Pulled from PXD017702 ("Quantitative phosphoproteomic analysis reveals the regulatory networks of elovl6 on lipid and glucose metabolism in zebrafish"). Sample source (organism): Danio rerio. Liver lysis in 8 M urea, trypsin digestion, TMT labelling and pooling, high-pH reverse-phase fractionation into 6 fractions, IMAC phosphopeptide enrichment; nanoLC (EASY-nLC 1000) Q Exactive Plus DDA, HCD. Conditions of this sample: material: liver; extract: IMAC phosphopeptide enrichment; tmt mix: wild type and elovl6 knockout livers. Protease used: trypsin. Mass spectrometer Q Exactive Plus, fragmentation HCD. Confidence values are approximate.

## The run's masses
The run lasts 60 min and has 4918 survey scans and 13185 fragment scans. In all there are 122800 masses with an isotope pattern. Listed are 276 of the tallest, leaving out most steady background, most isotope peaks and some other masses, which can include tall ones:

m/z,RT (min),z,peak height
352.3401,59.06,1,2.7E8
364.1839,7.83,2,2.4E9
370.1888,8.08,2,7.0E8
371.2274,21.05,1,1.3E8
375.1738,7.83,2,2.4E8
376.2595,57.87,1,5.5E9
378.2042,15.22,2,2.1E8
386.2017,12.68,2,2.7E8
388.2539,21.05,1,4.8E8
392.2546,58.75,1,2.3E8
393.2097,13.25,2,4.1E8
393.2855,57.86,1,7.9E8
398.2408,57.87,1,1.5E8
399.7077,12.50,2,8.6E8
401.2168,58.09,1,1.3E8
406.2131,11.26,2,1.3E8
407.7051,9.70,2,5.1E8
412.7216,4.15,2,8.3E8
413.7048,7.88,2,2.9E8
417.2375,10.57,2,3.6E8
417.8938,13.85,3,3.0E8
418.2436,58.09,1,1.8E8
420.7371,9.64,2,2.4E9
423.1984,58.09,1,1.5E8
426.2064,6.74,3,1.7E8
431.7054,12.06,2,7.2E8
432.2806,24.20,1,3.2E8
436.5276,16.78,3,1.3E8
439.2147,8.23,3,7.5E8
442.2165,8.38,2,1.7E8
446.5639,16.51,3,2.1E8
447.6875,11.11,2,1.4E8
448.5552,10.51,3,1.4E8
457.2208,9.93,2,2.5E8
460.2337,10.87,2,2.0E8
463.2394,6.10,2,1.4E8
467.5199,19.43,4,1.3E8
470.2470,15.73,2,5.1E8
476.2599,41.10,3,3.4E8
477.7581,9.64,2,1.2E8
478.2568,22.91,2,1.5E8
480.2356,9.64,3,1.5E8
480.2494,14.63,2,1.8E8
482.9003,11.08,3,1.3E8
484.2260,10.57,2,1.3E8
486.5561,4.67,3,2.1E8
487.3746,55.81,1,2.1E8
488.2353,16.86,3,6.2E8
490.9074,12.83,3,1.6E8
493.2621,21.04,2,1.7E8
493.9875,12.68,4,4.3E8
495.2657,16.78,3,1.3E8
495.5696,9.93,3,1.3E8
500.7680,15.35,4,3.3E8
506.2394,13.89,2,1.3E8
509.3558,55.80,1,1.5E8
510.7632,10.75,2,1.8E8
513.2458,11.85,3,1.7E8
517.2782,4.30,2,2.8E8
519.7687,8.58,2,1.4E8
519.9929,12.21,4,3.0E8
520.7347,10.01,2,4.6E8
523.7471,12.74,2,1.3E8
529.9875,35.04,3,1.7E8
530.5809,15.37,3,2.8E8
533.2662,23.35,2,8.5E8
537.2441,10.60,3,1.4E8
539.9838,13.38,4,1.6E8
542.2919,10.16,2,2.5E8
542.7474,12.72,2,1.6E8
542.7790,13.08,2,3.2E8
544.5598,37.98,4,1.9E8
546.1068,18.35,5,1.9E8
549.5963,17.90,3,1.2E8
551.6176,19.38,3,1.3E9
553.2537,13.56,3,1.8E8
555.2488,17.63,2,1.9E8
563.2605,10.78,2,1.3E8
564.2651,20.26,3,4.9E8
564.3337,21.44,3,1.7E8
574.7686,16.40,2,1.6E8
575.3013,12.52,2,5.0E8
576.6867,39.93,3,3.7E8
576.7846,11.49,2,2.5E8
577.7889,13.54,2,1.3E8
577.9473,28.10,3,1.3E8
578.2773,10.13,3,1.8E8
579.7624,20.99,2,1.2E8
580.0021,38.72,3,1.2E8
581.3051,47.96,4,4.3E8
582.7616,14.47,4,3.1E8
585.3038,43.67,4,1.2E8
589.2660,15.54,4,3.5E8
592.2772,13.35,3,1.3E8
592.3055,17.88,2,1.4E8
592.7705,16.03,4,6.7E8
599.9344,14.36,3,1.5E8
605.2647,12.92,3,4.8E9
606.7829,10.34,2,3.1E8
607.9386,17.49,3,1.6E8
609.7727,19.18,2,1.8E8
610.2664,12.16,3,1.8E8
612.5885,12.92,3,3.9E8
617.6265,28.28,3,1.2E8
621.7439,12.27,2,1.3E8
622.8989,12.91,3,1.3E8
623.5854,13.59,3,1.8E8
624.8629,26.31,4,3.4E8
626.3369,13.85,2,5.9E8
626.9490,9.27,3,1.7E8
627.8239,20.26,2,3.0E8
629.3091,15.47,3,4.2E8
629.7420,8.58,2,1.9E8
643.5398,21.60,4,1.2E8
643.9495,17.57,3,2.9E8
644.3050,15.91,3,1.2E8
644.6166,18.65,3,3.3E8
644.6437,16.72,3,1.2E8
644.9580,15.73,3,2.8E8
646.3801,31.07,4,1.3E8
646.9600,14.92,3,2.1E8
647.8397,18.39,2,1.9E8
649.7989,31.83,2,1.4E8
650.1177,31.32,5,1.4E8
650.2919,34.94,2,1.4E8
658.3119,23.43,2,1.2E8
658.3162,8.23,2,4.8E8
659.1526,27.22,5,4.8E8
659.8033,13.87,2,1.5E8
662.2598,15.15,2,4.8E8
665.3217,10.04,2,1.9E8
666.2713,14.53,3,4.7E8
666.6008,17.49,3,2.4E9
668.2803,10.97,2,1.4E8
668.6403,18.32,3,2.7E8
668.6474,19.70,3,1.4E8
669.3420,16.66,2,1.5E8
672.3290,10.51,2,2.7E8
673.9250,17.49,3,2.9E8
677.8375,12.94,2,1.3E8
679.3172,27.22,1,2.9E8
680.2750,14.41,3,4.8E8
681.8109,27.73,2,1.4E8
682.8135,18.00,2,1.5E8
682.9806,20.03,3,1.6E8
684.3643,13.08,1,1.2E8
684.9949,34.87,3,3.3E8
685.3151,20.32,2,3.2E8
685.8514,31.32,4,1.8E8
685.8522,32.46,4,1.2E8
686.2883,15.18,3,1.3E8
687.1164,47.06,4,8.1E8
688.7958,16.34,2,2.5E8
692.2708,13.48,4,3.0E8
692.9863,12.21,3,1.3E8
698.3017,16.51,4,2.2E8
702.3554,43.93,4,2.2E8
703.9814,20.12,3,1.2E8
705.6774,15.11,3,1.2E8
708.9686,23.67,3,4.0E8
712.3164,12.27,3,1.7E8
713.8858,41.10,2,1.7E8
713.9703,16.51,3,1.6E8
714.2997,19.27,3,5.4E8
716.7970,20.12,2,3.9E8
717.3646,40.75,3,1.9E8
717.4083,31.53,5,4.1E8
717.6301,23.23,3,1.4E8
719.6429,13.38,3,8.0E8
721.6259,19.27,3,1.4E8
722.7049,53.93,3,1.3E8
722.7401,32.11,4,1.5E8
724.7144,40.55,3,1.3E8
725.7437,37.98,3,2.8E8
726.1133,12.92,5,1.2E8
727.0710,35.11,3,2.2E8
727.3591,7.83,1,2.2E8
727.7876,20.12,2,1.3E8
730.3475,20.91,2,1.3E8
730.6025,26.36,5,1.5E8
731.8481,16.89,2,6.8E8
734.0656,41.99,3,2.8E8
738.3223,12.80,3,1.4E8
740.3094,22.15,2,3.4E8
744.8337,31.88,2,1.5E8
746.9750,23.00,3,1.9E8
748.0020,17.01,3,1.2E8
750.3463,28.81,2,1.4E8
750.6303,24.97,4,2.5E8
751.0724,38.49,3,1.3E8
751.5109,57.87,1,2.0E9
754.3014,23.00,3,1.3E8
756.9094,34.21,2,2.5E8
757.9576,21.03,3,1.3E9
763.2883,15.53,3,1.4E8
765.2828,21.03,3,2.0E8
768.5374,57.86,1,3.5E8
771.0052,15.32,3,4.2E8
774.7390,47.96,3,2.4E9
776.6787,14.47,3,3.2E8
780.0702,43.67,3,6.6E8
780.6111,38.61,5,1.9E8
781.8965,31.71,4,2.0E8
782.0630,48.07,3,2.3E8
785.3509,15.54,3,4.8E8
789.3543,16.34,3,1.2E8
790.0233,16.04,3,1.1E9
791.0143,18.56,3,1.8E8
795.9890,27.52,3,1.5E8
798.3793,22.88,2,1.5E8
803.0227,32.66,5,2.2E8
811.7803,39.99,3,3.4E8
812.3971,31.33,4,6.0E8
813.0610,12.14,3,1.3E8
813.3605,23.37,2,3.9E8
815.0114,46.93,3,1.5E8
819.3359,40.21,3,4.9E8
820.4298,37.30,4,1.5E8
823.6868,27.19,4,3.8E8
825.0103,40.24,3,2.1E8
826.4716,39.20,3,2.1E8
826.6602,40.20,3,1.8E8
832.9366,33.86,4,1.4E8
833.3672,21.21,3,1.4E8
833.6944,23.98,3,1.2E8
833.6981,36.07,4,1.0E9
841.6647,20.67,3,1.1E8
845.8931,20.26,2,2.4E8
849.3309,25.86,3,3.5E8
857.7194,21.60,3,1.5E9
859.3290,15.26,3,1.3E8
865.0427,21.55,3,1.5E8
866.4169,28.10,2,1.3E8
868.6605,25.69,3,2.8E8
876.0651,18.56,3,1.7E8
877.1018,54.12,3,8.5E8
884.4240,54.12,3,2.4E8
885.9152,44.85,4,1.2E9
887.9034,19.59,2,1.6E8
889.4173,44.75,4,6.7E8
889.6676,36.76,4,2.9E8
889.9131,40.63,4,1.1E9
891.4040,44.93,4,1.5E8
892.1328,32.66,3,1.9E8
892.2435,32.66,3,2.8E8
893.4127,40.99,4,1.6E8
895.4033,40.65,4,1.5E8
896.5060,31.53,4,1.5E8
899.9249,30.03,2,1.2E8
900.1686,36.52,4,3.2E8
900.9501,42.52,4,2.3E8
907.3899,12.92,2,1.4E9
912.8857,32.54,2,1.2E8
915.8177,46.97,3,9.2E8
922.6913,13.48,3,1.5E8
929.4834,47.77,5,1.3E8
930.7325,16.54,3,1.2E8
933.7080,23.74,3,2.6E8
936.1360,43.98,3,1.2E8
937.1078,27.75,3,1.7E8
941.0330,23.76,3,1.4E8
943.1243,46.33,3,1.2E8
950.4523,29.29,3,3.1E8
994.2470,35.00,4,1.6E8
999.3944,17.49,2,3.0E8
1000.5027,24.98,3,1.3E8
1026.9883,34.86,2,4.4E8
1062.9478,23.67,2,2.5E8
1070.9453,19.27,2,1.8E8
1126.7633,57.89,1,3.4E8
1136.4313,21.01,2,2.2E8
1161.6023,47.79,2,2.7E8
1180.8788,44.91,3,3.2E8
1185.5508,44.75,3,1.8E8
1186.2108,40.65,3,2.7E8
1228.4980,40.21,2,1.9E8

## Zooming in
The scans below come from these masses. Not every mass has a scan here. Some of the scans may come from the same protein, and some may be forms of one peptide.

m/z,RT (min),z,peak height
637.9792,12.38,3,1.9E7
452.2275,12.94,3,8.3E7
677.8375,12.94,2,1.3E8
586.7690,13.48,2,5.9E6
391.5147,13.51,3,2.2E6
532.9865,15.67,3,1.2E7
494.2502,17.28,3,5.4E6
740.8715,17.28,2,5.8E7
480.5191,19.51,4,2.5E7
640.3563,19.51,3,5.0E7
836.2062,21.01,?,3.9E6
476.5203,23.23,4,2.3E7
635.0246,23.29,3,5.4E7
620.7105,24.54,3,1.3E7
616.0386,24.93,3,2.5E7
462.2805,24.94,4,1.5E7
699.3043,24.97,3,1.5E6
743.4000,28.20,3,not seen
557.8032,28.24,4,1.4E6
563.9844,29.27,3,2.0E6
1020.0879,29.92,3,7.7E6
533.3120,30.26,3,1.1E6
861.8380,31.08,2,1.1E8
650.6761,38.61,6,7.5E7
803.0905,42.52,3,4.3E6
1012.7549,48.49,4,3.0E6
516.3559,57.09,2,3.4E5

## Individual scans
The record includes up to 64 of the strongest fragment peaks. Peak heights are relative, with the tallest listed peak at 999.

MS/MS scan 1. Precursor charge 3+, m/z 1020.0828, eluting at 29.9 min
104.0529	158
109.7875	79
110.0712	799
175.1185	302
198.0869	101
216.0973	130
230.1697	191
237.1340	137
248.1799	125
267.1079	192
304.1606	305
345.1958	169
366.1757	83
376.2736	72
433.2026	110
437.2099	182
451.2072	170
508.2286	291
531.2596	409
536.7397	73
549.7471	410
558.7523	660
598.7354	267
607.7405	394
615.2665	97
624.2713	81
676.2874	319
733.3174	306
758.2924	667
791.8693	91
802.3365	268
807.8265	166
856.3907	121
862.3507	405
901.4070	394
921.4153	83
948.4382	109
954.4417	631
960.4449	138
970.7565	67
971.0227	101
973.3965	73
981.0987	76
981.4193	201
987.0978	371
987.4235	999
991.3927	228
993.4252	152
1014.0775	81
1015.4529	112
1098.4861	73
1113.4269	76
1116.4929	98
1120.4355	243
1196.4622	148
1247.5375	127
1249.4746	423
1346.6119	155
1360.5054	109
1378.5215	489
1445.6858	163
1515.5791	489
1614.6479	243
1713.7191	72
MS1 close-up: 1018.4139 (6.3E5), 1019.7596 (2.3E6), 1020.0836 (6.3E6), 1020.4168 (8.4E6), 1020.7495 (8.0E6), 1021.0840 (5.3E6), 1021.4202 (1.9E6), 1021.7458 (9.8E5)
Ranked matches:
1. (tmt)-DADSDS(ph)VNTMVVHEEEEGEGGEEER, 98%
Matched peaks:
Imm-M: 104.05
Imm-H: 110.07
y1: 175.12
int NT-18: 198.09
int NT: 216.10
cleaved tag: 230.17
int VH: 237.13
int HE: 267.11
y2: 304.16
b1: 345.20
int VHE: 366.18
y3: 433.20
b3: 531.26
y6: 676.29
b5: 733.32
y13^2: 758.29
b13-98^2: 791.87
b6-98: 802.34
y14^2: 807.83
b14-98^2: 856.39
y8: 862.35
b7-98: 901.41
y17^2: 973.40
parent-98^3: 987.42
y9: 991.39
parent-18^3: 1014.08
b8-98: 1015.45
b8: 1113.43
b9-98: 1116.49
y10: 1120.44
b9-18: 1196.46
b10-98: 1247.54
y11: 1249.47
b11-98: 1346.61
y12-18: 1360.51
y12: 1378.52
b12-98: 1445.69
y13: 1515.58
y14: 1614.65
y15: 1713.72

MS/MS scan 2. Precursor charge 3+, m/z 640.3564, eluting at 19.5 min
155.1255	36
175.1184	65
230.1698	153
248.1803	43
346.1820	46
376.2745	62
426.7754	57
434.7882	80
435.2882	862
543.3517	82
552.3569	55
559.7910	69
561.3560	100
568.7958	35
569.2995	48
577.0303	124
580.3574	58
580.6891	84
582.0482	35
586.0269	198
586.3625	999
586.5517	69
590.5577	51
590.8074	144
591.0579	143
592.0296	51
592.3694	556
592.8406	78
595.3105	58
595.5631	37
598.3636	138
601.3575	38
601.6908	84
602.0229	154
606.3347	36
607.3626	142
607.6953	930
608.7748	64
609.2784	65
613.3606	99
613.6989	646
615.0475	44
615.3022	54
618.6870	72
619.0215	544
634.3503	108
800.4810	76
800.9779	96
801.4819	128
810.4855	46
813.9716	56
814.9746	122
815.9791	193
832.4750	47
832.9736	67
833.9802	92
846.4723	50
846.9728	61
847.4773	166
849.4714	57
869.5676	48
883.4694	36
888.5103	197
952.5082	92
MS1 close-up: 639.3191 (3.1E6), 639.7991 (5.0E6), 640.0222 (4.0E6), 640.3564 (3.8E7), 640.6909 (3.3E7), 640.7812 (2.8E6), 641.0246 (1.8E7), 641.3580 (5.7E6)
Ranked matches:
1. (tmt)-GRK(tmt)S(ph)PFM(ox)GQK(tmt), 90%
Matched peaks:
cleaved tag: 230.17
y4-17^2: 346.18
y1: 376.27
b4-98^2: 435.29
y3: 561.36
b6^2: 606.33
parent-98^3: 607.70
parent-64^3: 619.02
parent-18^3: 634.35
b4-98: 869.57
y6-64: 888.51
y6: 952.51

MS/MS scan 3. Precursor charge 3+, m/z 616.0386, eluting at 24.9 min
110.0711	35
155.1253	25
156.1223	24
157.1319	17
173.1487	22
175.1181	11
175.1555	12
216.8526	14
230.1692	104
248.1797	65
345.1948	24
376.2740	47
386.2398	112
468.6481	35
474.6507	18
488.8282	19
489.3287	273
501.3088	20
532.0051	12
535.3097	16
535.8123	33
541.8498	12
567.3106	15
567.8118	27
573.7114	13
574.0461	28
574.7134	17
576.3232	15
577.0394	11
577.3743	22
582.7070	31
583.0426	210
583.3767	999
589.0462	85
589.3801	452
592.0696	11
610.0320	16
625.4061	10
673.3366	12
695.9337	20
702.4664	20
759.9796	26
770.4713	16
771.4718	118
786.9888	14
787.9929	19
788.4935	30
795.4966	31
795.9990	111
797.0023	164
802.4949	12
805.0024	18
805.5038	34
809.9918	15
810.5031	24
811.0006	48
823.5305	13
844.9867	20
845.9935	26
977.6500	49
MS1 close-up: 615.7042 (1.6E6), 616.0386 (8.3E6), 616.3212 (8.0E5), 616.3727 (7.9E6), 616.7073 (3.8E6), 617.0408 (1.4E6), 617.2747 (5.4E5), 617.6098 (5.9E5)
Ranked matches:
1. (tmt)-DK(tmt)S(ph)PFK(tmt)K(tmt), 99%
Matched peaks:
cleaved tag: 230.17
b1: 345.19
y1: 376.27
b3-98^2: 386.24
y4^2: 489.33
y6^3: 501.31
parent-98^3: 583.38
parent-18^3: 610.03
b3-98: 771.47
y4: 977.65

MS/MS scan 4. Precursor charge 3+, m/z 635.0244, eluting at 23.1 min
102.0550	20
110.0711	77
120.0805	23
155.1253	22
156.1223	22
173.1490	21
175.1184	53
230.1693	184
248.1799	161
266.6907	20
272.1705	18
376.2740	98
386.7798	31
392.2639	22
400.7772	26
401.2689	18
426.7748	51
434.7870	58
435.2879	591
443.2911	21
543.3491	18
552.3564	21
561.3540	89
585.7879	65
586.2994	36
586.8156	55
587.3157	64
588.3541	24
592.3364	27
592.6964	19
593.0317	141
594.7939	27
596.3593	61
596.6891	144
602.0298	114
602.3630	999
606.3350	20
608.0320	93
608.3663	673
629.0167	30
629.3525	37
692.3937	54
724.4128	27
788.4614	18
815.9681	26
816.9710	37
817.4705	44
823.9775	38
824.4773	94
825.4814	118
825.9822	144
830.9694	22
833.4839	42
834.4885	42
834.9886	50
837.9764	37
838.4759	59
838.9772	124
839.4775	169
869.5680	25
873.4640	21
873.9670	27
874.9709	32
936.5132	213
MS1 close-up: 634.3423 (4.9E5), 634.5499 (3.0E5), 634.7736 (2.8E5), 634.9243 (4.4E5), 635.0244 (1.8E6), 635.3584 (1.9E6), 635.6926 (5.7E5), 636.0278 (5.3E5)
Compared with scan 2, the neutral mass is about 16.00 Da lighter. The peaks in common include that scan's b6^2, y1 and y3. Moved by the same mass: scan 2's y6 to 936.51.
Ranked matches:
1. (tmt)-GRK(tmt)S(ph)PFMGQK(tmt), 99%
Matched peaks:
Imm-F: 120.08
cleaved tag: 230.17
y1: 376.27
b3-17^2: 392.26
b3^2: 400.78
b4-98^2: 435.29
b2: 443.29
y3: 561.35
parent-98^3: 602.36
b6^2: 606.34
parent-18^3: 629.02
parent-17^3: 629.35
y4: 692.39
b4-98: 869.57
y6: 936.51

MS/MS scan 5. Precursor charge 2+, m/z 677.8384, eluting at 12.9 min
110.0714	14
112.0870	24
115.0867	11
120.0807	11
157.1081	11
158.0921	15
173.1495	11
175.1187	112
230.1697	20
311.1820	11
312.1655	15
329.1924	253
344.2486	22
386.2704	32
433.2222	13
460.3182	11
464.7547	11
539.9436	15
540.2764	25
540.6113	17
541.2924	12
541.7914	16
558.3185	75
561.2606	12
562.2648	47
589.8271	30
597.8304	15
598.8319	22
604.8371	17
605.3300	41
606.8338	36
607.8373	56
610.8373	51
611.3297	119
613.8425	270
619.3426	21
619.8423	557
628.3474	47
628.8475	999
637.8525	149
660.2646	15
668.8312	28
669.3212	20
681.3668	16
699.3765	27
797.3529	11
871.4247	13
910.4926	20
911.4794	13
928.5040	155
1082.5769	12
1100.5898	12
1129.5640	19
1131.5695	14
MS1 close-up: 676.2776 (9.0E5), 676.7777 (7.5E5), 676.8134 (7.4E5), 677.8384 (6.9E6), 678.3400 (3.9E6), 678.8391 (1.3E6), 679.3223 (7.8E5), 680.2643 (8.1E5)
Ranked matches:
1. (tmt)-RGDLTSS(ph)PGR, 95%
Matched peaks:
Imm-R-17: 112.09
y1-18: 157.11
y1-17: 158.09
y1: 175.12
cleaved tag: 230.17
y3-18: 311.18
y3-17: 312.17
y3: 329.19
b1: 386.27
b7-98^2: 464.75
b3-17: 541.29
b9-98^2: 541.79
b3: 558.32
b8^2: 562.26
parent-98^2: 628.85
parent-18^2: 668.83
parent-17^2: 669.32
y7-98: 699.38
y7: 797.35
y9-98: 871.42
b7-98: 928.50
b9-98: 1082.58

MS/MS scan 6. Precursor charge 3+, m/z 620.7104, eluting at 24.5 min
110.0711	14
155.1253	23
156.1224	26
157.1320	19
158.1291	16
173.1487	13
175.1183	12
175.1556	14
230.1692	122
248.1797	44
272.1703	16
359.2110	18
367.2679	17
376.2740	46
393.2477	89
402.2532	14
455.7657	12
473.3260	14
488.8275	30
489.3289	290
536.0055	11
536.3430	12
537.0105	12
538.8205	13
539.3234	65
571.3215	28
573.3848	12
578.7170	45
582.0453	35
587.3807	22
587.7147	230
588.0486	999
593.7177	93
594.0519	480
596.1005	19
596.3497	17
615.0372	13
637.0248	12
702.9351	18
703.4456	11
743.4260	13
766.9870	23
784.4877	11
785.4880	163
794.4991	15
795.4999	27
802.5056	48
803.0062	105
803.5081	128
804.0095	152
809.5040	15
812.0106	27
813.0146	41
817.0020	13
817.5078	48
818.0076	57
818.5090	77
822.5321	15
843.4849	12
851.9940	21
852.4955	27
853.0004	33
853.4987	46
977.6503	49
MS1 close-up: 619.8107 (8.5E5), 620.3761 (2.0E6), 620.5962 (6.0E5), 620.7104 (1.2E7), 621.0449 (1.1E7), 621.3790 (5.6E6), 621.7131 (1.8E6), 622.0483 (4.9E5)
Ranked matches:
1. (tmt)-EK(tmt)S(ph)PFK(tmt)K(tmt), 55%
Matched peaks:
cleaved tag: 230.17
b1: 359.21
y2^2: 367.27
y1: 376.27
b3-98^2: 393.25
y4^2: 489.33
parent-98^3: 588.05
parent-17^3: 615.04
b3-98: 785.49
y4: 977.65

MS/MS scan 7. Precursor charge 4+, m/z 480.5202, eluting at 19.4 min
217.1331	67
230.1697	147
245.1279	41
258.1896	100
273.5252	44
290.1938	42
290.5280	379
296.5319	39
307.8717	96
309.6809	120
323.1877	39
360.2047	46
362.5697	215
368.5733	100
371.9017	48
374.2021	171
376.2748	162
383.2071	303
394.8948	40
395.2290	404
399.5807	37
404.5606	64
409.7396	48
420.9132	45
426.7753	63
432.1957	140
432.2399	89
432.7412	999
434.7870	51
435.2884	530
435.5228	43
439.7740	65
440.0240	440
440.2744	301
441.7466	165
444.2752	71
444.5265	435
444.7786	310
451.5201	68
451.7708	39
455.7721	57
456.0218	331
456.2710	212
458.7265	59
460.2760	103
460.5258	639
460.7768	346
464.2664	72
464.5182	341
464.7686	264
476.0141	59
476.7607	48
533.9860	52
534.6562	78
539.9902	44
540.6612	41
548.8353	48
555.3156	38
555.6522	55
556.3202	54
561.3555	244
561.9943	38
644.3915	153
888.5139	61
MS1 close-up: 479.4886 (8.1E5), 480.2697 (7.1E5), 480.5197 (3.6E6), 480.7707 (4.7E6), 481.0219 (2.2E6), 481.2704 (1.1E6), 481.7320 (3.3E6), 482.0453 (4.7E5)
Ranked matches:
1. (tmt)-GRK(tmt)S(ph)PFM(ox)GQK(tmt), 90%
Matched peaks:
cleaved tag: 230.17
b4^3: 323.19
y1: 376.27
b6^3: 404.56
b4-98^2: 435.29
parent-98^4: 456.02
parent-98^4 isotope: 456.27
parent-64^4: 464.52
parent-64^4 isotope: 464.77
parent-18^4: 476.01
y6^2: 476.76
y3: 561.36
y4-64: 644.39
y6-64: 888.51

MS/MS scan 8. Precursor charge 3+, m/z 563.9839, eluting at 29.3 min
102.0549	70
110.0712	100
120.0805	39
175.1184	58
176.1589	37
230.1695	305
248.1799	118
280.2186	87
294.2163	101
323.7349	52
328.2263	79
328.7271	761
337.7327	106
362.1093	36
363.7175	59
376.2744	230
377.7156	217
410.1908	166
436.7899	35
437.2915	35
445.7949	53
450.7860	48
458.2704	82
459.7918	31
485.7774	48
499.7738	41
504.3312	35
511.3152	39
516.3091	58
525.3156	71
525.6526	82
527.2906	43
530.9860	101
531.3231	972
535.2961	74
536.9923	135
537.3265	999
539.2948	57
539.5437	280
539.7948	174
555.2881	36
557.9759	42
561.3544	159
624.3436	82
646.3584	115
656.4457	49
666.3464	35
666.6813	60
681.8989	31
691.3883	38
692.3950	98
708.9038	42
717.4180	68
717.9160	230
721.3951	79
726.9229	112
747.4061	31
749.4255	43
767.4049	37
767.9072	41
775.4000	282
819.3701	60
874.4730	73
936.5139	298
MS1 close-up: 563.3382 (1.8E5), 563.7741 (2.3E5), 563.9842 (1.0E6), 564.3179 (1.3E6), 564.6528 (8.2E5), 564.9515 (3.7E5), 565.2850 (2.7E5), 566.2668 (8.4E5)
Relative to scan 4, the neutral mass is about 213.12 Da lighter. Recurring here: that scan's y1, y3, y4 and y6. Moved by the same mass, divided by the ion's charge: that scan's b3^2 to 294.22 (b1^2 here), b6^2 to 499.77 (b4^2 here).
Ranked matches:
1. (tmt)-K(tmt)S(ph)PFMGQK(tmt), 99%
Matched peaks:
Imm-F: 120.08
cleaved tag: 230.17
b1^2: 294.22
b2-98^2: 328.73
y1: 376.27
b2^2: 377.72
b4-98^2: 450.79
b4^2: 499.77
y2: 504.33
b5-98^2: 516.31
parent-98^3: 531.32
parent-18^3: 557.98
y3: 561.35
b2-98: 656.45
y4: 692.40
y6: 936.51

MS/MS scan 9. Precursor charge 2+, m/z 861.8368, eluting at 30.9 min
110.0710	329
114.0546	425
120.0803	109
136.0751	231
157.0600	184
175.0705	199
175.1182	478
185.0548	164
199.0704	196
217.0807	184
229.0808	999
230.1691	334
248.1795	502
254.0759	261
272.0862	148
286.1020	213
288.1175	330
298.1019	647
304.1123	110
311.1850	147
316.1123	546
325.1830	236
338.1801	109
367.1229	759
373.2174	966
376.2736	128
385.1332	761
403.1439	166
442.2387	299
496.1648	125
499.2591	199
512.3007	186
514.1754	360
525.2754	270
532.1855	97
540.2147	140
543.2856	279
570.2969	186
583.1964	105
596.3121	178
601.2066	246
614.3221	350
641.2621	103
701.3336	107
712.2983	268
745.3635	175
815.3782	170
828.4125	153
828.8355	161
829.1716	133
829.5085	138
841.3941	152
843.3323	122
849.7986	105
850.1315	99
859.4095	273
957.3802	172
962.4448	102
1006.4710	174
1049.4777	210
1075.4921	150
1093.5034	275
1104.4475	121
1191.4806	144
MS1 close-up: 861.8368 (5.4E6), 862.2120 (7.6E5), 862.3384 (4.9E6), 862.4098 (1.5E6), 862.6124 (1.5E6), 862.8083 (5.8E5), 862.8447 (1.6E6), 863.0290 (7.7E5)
Ranked matches:
1. (ac)-ADSSESFNMATS(ph)PTR, 98%
Matched peaks:
b1: 114.05
Imm-F: 120.08
int SS-18: 157.06
int SS: 175.07
y1: 175.12
int SE-18: 199.07
int SE: 217.08
b2: 229.08
int SSE-18: 286.10
a3: 288.12
b3-18: 298.10
int SSE: 304.11
b3: 316.11
y3: 373.22
b4-18: 385.13
b4: 403.14
y4-98: 442.24
b5-18: 514.18
b5: 532.19
y4: 540.21
y5-98: 543.29
b6-18: 601.21
y6-98: 614.32
y5: 641.26
y6: 712.30
y7-98: 745.36
y7: 843.33
y8-98: 859.41
y8: 957.38
y9-98: 1006.47
y10-98: 1093.50
y9: 1104.45
y10: 1191.48

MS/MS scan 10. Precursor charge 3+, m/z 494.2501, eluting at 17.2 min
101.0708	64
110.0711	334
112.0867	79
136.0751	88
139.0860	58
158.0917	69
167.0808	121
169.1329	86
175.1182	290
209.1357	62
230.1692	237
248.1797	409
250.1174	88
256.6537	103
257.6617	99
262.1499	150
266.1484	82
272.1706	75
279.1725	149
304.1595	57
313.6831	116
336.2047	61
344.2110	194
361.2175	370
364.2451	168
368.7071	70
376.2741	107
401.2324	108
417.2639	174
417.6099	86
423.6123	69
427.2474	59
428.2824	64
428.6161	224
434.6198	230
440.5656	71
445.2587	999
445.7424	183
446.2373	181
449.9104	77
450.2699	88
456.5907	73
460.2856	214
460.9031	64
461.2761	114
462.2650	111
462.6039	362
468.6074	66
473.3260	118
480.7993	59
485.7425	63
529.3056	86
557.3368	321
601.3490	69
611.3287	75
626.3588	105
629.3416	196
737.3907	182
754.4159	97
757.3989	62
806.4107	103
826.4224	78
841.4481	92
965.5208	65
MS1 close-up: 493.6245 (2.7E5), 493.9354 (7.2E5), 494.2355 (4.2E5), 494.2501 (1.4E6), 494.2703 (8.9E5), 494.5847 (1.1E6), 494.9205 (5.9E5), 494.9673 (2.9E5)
Ranked matches:
1. (tmt)-NTPSQS(ph)PVVSR, 99%
Matched peaks:
Imm-Q: 101.07
Imm-R-17: 112.09
y1-17: 158.09
y1: 175.12
cleaved tag: 230.17
y2: 262.15
y5^2: 279.17
y6-98^2: 313.68
b1: 344.21
y3: 361.22
a2: 417.26
b2-18: 427.25
b2: 445.26
y4: 460.29
y5: 557.34
a4: 601.35
b4-18: 611.33
y6-98: 626.36
b4: 629.34
y7-98: 754.42
b5: 757.40
b6-98: 826.42
y8-98: 841.45

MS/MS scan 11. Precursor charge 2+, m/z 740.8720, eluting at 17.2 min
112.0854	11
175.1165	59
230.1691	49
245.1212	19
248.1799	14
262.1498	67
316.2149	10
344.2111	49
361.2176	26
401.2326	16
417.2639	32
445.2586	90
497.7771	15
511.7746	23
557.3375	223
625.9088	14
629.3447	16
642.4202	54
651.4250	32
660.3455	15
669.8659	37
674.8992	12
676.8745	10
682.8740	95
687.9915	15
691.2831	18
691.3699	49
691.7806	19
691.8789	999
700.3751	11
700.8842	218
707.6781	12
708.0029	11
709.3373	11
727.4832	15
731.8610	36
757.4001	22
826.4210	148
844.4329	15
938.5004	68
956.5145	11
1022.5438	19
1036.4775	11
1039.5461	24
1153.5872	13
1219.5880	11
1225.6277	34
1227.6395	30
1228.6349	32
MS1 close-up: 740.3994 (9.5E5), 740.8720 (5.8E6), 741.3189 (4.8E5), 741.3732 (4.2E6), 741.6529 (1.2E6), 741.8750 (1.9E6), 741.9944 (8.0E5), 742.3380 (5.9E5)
Same neutral mass as scan 10, at another charge and at about the same time. The peaks in common include scan 10's b1, b2, b4, b5, y1, y2, y3 and y5.
Ranked matches:
1. (tmt)-NTPSQS(ph)PVVSR, 99%
Matched peaks:
Imm-R-17: 112.09
y1: 175.12
cleaved tag: 230.17
y2-17: 245.12
y2: 262.15
a1: 316.21
b1: 344.21
y3: 361.22
a2: 417.26
b2: 445.26
y5: 557.34
b4: 629.34
parent-98^2: 691.88
parent-18^2: 731.86
b5: 757.40
b6-98: 826.42
y9-98: 938.50
b8-98: 1022.54
y9: 1036.48
y10-98: 1039.55
b9: 1219.59

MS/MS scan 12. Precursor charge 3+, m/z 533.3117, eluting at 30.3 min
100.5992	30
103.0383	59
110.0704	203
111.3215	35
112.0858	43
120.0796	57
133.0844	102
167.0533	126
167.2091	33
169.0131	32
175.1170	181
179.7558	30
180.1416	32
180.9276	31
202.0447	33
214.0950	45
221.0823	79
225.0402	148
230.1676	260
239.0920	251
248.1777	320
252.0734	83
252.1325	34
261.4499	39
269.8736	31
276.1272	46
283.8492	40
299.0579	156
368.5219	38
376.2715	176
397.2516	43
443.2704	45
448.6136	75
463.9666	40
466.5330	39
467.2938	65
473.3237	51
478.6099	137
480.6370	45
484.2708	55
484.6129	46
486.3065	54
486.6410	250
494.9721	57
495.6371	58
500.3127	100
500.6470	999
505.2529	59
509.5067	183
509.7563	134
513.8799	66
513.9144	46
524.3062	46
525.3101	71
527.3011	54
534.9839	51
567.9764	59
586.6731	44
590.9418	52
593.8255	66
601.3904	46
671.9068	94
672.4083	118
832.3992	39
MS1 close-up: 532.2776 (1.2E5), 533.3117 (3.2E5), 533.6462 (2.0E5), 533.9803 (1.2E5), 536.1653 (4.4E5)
Ranked matches: no confident match

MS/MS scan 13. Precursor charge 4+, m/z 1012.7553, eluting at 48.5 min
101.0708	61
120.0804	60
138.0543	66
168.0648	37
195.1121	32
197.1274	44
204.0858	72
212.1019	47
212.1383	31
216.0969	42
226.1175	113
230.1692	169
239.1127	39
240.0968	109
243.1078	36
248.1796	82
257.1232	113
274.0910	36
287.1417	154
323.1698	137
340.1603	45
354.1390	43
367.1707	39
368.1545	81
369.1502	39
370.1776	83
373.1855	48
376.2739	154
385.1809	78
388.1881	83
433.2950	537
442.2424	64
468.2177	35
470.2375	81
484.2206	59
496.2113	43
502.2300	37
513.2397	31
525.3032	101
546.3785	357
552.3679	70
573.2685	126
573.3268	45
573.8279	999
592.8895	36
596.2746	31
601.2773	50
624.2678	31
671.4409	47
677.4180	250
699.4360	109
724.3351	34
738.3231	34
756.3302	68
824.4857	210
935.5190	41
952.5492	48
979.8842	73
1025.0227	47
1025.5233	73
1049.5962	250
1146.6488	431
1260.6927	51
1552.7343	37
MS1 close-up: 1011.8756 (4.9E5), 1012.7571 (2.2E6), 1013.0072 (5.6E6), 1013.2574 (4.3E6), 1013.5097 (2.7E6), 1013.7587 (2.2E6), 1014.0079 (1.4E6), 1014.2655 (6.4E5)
Ranked matches:
1. (ac)-MLTNANS(ph)PPK(tmt)FPNQQQQQQQQNPPQFMLGK(tmt), 99%
Matched peaks:
Imm-Q: 101.07
Imm-F: 120.08
int PP: 195.11
int PN: 212.10
int TN: 216.10
int PQ: 226.12
cleaved tag: 230.17
int NQ: 243.11
int QQ: 257.12
b2: 287.14
int PPQ: 323.17
int PNQ: 340.16
b3-18: 370.18
int PQF: 373.19
y1: 376.27
int QQQ: 385.18
b3: 388.19
y2: 433.30
int PNQQ: 468.22
int PPQF: 470.24
b4-18: 484.22
b4: 502.23
int QQQQ: 513.24
y7^2: 525.30
y3: 546.38
int PPK(tmt): 552.37
b5: 573.27
y8^2: 573.83
int PNQQQ: 596.27
int PPQFM: 601.28
y4: 677.42
int PPK(tmt)F: 699.44
int PNQQQQ: 724.34
b7-98: 756.33
y5: 824.49
y6-17: 935.52
y6: 952.55
b16-98^2: 1025.52
y7: 1049.60
y8: 1146.65
y9: 1260.69
b11: 1552.73

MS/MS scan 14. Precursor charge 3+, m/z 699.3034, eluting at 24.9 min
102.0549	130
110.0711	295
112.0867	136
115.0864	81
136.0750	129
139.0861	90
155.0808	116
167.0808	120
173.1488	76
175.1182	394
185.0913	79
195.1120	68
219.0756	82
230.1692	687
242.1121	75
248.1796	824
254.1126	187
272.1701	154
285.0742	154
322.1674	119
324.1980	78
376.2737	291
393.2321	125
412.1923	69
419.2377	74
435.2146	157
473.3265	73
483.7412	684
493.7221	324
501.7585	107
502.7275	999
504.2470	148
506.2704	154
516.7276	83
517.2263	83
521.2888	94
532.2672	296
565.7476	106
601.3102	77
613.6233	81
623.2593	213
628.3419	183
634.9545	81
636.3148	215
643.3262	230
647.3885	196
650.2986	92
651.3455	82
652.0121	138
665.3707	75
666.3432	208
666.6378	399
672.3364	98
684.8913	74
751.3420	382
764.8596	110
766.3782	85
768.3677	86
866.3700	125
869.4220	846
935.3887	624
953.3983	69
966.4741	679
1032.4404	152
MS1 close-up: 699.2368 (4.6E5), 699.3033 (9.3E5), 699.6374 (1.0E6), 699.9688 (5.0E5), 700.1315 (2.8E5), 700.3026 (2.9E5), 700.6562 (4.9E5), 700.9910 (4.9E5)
Ranked matches:
1. (tmt)-YQDDDS(ph)PPPEHSFPR, 99%
Matched peaks:
Imm-E: 102.05
Imm-H: 110.07
Imm-R-17: 112.09
Imm-Y: 136.08
y1: 175.12
int PP: 195.11
cleaved tag: 230.17
y2: 272.17
y5^2: 322.17
b1: 393.23
y3: 419.24
y7^2: 435.21
y8^2: 483.74
y4: 506.27
b2: 521.29
y9^2: 532.27
b3: 636.31
y5: 643.33
parent-98^3: 666.64
b4: 751.34
b5: 866.37
y7: 869.42
b6-98: 935.39
y8: 966.47
b7-98: 1032.44

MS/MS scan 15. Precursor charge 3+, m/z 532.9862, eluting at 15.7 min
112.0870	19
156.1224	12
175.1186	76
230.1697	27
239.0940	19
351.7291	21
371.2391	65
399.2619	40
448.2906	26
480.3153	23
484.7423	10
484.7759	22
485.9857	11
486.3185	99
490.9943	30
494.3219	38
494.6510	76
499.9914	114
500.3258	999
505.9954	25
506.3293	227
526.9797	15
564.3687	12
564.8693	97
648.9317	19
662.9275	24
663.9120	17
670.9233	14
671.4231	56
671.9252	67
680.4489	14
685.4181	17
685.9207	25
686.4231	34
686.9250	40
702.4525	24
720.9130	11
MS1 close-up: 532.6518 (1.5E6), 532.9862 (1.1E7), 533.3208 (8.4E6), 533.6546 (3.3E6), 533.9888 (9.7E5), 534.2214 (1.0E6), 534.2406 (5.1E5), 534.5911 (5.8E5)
Ranked matches: unidentified

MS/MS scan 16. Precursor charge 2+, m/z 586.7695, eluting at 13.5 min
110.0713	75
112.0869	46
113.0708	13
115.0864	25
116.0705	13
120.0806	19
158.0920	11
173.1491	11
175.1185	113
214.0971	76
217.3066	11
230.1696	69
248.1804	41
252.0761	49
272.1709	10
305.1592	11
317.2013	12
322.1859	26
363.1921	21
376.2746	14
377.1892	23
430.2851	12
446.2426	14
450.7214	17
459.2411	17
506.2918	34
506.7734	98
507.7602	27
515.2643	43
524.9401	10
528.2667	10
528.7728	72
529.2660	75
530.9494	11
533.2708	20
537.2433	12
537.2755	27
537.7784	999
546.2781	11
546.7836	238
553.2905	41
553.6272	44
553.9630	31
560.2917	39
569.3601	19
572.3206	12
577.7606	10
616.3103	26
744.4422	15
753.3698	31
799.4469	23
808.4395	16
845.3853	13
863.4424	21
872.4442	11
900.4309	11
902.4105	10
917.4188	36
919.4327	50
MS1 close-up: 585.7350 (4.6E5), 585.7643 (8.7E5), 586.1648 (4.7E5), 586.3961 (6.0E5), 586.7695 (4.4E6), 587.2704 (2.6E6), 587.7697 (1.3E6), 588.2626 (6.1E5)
Ranked matches:
1. (tmt)-SES(ph)THFR, 90%
Matched peaks:
Imm-H: 110.07
Imm-R-17: 112.09
Imm-F: 120.08
y1-17: 158.09
y1: 175.12
cleaved tag: 230.17
y2-17: 305.16
b1: 317.20
y2: 322.19
b5-98^2: 377.19
b2: 446.24
b6-98^2: 450.72
y3: 459.24
b3-98: 515.26
parent-98^2: 537.78
y4: 560.29
parent-18^2: 577.76
b4-98: 616.31
b5-98: 753.37
b6-98: 900.43

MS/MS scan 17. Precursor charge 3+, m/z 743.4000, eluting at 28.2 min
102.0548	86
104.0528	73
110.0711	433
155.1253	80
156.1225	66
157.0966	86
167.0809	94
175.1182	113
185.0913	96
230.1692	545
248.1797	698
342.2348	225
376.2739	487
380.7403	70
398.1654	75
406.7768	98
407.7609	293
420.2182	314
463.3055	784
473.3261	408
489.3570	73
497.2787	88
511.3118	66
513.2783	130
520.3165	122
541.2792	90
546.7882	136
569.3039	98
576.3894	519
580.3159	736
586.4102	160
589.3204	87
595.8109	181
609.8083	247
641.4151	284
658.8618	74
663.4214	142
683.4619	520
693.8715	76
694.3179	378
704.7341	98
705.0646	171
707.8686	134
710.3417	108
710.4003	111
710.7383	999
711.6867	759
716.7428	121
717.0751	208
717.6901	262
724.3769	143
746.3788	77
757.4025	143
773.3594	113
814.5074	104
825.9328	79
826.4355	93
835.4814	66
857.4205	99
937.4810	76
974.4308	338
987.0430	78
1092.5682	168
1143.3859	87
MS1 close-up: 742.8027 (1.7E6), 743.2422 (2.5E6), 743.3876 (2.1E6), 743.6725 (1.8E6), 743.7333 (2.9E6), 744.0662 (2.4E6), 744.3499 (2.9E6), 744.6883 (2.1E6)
Ranked matches:
1. (tmt)-RK(tmt)S(ph)DASC(cam)AMPPLK(tmt), 98%
Matched peaks:
Imm-M: 104.05
cleaved tag: 230.17
y4^2: 342.23
y1: 376.27
b3-98^2: 406.78
y2: 489.36
b4^2: 513.28
y3: 586.41
b8-98^2: 658.86
y4: 683.46
parent-98^3: 710.74
b9-98^2: 724.38
b9^2: 773.36
y5: 814.51

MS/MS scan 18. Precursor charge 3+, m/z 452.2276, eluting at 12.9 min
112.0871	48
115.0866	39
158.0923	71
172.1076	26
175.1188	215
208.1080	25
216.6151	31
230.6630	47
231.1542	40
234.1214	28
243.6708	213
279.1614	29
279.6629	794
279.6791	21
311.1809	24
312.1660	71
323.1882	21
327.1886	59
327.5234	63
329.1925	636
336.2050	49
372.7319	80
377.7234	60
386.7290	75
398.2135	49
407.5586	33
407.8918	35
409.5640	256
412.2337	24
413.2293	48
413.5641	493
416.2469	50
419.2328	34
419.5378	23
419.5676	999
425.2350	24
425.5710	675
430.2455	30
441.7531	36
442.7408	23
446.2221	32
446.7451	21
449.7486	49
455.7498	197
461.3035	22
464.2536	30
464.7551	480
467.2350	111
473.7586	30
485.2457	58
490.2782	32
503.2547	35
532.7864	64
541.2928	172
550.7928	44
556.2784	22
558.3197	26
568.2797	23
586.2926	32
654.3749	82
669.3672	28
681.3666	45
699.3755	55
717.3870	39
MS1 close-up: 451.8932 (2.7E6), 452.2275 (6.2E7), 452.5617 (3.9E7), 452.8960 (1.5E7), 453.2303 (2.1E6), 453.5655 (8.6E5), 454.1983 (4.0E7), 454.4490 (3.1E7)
The same neutral mass as scan 5, at another charge and at about the same time. Shared peaks include that scan's b3, y1 and y3.
Ranked matches:
1. (tmt)-RGDLTSS(ph)PGR, 98%
Matched peaks:
Imm-R-17: 112.09
y1-17: 158.09
y1: 175.12
b3^2: 279.66
y3-18: 311.18
y3-17: 312.17
y3: 329.19
b4^2: 336.21
b5-18^2: 377.72
b5^2: 386.73
y4-98: 398.21
parent-98^3: 419.57
b6^2: 430.25
parent-18^3: 446.22
b7-98^2: 464.76
y5-98: 485.25
b3-17: 541.29
b3: 558.32
y6-98: 586.29
b4-17: 654.37
y7-98: 699.38

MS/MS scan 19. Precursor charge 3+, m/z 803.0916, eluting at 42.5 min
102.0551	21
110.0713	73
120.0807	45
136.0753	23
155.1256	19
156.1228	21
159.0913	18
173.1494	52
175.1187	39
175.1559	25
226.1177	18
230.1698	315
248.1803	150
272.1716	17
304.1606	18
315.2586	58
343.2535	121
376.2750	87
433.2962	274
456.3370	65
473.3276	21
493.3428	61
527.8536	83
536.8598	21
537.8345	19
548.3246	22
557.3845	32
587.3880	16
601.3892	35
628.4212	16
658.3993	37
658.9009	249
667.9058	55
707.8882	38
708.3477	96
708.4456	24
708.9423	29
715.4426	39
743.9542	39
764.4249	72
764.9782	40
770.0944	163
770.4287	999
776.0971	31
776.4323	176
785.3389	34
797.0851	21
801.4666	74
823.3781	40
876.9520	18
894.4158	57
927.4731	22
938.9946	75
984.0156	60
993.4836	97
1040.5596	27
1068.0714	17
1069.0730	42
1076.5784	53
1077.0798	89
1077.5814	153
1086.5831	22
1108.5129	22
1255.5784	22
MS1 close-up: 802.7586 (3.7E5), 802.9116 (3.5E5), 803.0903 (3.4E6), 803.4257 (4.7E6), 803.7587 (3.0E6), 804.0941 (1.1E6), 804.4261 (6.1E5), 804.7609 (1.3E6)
Ranked matches:
1. (tmt)-ILTAK(tmt)S(ph)FDVADC(cam)DGK(tmt), 99%
Matched peaks:
Imm-F: 120.08
cleaved tag: 230.17
a1: 315.26
b1: 343.25
y1: 376.28
y2: 433.30
b2: 456.34
b5^2: 493.34
b6-98^2: 527.85
y3: 548.32
b3: 557.38
b7-98^2: 601.39
b4: 628.42
b8-98^2: 658.90
b8^2: 707.89
y4: 708.35
b10-98^2: 743.95
parent-98^3: 770.43
parent-18^3: 797.09
b11-98^2: 801.47
y5: 823.38
y12-98^2: 876.95
y6: 894.42
y13-98^2: 927.47
b13-98^2: 938.99
y14-98^2: 984.02
y7: 993.48
y8: 1108.51
y9: 1255.58

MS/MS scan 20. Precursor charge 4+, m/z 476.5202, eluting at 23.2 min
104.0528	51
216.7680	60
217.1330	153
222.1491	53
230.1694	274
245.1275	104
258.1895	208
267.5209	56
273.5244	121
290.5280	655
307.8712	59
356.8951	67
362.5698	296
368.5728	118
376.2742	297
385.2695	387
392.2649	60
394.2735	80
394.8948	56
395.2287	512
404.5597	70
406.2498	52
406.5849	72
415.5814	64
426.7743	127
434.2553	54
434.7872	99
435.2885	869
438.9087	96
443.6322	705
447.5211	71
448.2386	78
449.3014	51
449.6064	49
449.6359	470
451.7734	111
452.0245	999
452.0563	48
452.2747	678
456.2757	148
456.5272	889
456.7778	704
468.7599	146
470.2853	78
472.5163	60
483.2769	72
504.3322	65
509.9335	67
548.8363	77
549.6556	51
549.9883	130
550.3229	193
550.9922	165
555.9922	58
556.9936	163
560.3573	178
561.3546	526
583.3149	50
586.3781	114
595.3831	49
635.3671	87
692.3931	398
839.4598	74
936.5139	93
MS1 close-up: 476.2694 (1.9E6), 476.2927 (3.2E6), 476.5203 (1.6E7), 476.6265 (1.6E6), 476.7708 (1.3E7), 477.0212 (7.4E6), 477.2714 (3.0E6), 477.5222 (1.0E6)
Same neutral mass as scan 4, in a different charge state and at about the same time. Shared peaks include scan 4's y1, y3, y4 and y6.
Ranked matches:
1. (tmt)-GRK(tmt)S(ph)PFMGQK(tmt), 99%
Matched peaks:
Imm-M: 104.05
b2^2: 222.15
cleaved tag: 230.17
b3^3: 267.52
y1: 376.27
b3-17^2: 392.26
b6^3: 404.56
b4-98^2: 435.29
b7^3: 448.24
parent-98^4: 452.02
parent-98^4 isotope: 452.27
y6^2: 468.76
y2: 504.33
b9^3: 509.93
y3: 561.35
y4: 692.39
y5: 839.46
y6: 936.51

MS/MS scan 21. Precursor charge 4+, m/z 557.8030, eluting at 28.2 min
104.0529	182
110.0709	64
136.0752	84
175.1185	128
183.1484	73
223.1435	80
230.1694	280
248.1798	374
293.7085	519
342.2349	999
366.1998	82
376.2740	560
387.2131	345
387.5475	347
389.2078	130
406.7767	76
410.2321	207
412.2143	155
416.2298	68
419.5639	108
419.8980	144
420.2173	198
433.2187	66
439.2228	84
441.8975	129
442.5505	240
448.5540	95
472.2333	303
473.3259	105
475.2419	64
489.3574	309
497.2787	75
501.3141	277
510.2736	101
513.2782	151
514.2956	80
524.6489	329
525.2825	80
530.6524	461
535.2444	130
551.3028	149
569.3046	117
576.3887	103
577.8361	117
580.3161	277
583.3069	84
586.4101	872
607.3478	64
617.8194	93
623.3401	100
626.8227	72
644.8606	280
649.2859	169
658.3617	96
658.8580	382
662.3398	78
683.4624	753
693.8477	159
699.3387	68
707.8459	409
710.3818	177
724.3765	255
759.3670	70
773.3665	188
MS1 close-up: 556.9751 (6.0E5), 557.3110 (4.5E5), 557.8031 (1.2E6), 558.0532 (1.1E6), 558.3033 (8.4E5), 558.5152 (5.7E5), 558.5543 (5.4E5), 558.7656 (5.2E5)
The same neutral mass as scan 17, at another charge and at about the same time. Recurring here: that scan's b4^2, b9^2, y1, y2, y3, y4 and y4^2.
Ranked matches:
1. (tmt)-RK(tmt)S(ph)DASC(cam)AMPPLK(tmt), 98%
Matched peaks:
Imm-M: 104.05
cleaved tag: 230.17
y3^2: 293.71
y4^2: 342.23
b5^3: 366.20
y1: 376.27
b3-98^2: 406.78
b7^3: 448.55
b8^3: 472.23
y2: 489.36
b4^2: 513.28
b6-18^2: 583.31
y3: 586.41
b7-98^2: 623.34
b8-98^2: 658.86
y4: 683.46
b8-17^2: 699.34
b8^2: 707.85
b9-98^2: 724.38
b9^2: 773.37

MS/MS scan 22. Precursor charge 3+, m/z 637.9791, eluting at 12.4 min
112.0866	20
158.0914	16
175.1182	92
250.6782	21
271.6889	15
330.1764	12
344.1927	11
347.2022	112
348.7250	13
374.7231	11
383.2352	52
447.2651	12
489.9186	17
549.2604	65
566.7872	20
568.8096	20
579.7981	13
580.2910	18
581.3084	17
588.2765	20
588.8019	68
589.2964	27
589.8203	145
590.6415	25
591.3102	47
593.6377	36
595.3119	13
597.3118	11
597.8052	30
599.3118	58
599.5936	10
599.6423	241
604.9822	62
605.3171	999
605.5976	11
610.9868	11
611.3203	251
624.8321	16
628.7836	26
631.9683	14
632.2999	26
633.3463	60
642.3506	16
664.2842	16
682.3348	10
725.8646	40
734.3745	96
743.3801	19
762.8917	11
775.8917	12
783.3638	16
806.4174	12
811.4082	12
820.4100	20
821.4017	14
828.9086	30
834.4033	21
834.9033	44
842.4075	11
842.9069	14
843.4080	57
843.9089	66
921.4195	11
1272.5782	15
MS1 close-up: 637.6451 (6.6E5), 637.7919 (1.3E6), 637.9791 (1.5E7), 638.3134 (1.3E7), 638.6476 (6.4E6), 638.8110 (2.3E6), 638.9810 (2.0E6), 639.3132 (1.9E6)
Ranked matches:
1. (tmt)-RRPGS(ph)QGSLDSDTAR, 99%
Matched peaks:
Imm-R-17: 112.09
y1-17: 158.09
y1: 175.12
b2^2: 271.69
y3-17: 330.18
y3: 347.20
b4^2: 348.73
b5-98^2: 383.24
b6-98^2: 447.27
y5: 549.26
parent-98^3: 605.32
parent-18^3: 631.97
parent-17^3: 632.30
b10-98^2: 633.35
y6: 664.28
b10^2: 682.33
b12-98^2: 734.37
b12^2: 783.36
b14-98^2: 820.41
y9: 921.42
y13-98: 1272.58

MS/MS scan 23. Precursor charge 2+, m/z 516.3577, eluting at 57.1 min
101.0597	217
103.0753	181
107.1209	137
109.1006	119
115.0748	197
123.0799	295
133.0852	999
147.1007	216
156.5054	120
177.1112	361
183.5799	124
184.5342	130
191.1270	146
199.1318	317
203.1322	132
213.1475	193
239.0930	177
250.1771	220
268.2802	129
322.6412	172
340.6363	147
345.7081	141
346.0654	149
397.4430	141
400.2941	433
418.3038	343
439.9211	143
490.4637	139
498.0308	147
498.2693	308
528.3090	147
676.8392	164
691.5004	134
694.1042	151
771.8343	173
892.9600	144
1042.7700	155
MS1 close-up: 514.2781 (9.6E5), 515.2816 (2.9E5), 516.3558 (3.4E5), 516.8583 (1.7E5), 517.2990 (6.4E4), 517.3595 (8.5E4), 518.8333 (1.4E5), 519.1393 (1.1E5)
Ranked matches: no peptide assigned

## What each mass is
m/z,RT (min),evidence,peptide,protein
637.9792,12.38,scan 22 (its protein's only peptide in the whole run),(tmt)-RRPGS(ph)QGSLDSDTAR,arhgap17b (rests on one peptide)
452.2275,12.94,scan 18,(tmt)-RGDLTSS(ph)PGR,mcm2
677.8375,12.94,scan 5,(tmt)-RGDLTSS(ph)PGR,mcm2
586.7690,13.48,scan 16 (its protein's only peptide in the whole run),(tmt)-SES(ph)THFR,lpin1a (rests on one peptide)
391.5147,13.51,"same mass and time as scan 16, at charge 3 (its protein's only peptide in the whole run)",(tmt)-SES(ph)THFR,lpin1a (rests on one peptide)
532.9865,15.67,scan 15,unknown,-
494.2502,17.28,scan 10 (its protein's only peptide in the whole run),(tmt)-NTPSQS(ph)PVVSR,agfg1a (rests on one peptide)
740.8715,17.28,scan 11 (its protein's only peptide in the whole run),(tmt)-NTPSQS(ph)PVVSR,agfg1a (rests on one peptide)
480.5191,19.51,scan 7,(tmt)-GRK(tmt)S(ph)PFM(ox)GQK(tmt),rbm39b
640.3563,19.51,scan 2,(tmt)-GRK(tmt)S(ph)PFM(ox)GQK(tmt),rbm39b
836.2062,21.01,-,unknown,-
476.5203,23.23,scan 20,(tmt)-GRK(tmt)S(ph)PFMGQK(tmt),rbm39b
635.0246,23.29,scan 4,(tmt)-GRK(tmt)S(ph)PFMGQK(tmt),rbm39b
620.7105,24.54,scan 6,(tmt)-EK(tmt)S(ph)PFK(tmt)K(tmt) (uncertain),"rbm39b, if the peptide is right"
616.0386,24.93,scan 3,(tmt)-DK(tmt)S(ph)PFK(tmt)K(tmt),rbm39b
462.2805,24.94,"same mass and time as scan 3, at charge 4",(tmt)-DK(tmt)S(ph)PFK(tmt)K(tmt),rbm39b
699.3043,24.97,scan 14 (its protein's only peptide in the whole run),(tmt)-YQDDDS(ph)PPPEHSFPR,dlg2 (rests on one peptide)
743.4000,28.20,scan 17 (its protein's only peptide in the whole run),(tmt)-RK(tmt)S(ph)DASC(cam)AMPPLK(tmt),dennd5a (rests on one peptide)
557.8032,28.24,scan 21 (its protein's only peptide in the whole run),(tmt)-RK(tmt)S(ph)DASC(cam)AMPPLK(tmt),dennd5a (rests on one peptide)
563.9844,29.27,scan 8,(tmt)-K(tmt)S(ph)PFMGQK(tmt),rbm39b
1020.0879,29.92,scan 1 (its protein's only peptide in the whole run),(tmt)-DADSDS(ph)VNTMVVHEEEEGEGGEEER,mink1 (rests on one peptide)
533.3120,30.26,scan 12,unknown,-
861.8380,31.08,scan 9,(ac)-ADSSESFNMATS(ph)PTR,mcm2
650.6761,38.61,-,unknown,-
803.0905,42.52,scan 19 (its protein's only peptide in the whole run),(tmt)-ILTAK(tmt)S(ph)FDVADC(cam)DGK(tmt),tbc1d2b (rests on one peptide)
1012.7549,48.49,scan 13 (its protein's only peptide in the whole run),(ac)-MLTNANS(ph)PPK(tmt)FPNQQQQQQQQNPPQFMLGK(tmt),mapkapk2a (rests on one peptide)
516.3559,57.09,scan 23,unknown,-

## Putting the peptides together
- Scans 2, 3, 4, 7, 8 and 20: 3 peptides of RNA-binding motif protein 39b (rbm39b, Q58ER0). These scans cover residues 94-103 and 141-147 of its 539 residues. Scan 6 may belong here too.
- Scans 5, 9 and 18: 2 peptides of DNA replication licensing factor MCM2 (mcm2, A0A0R4IF65). These scans cover residues 2-16 and 20-29 of its 889 residues.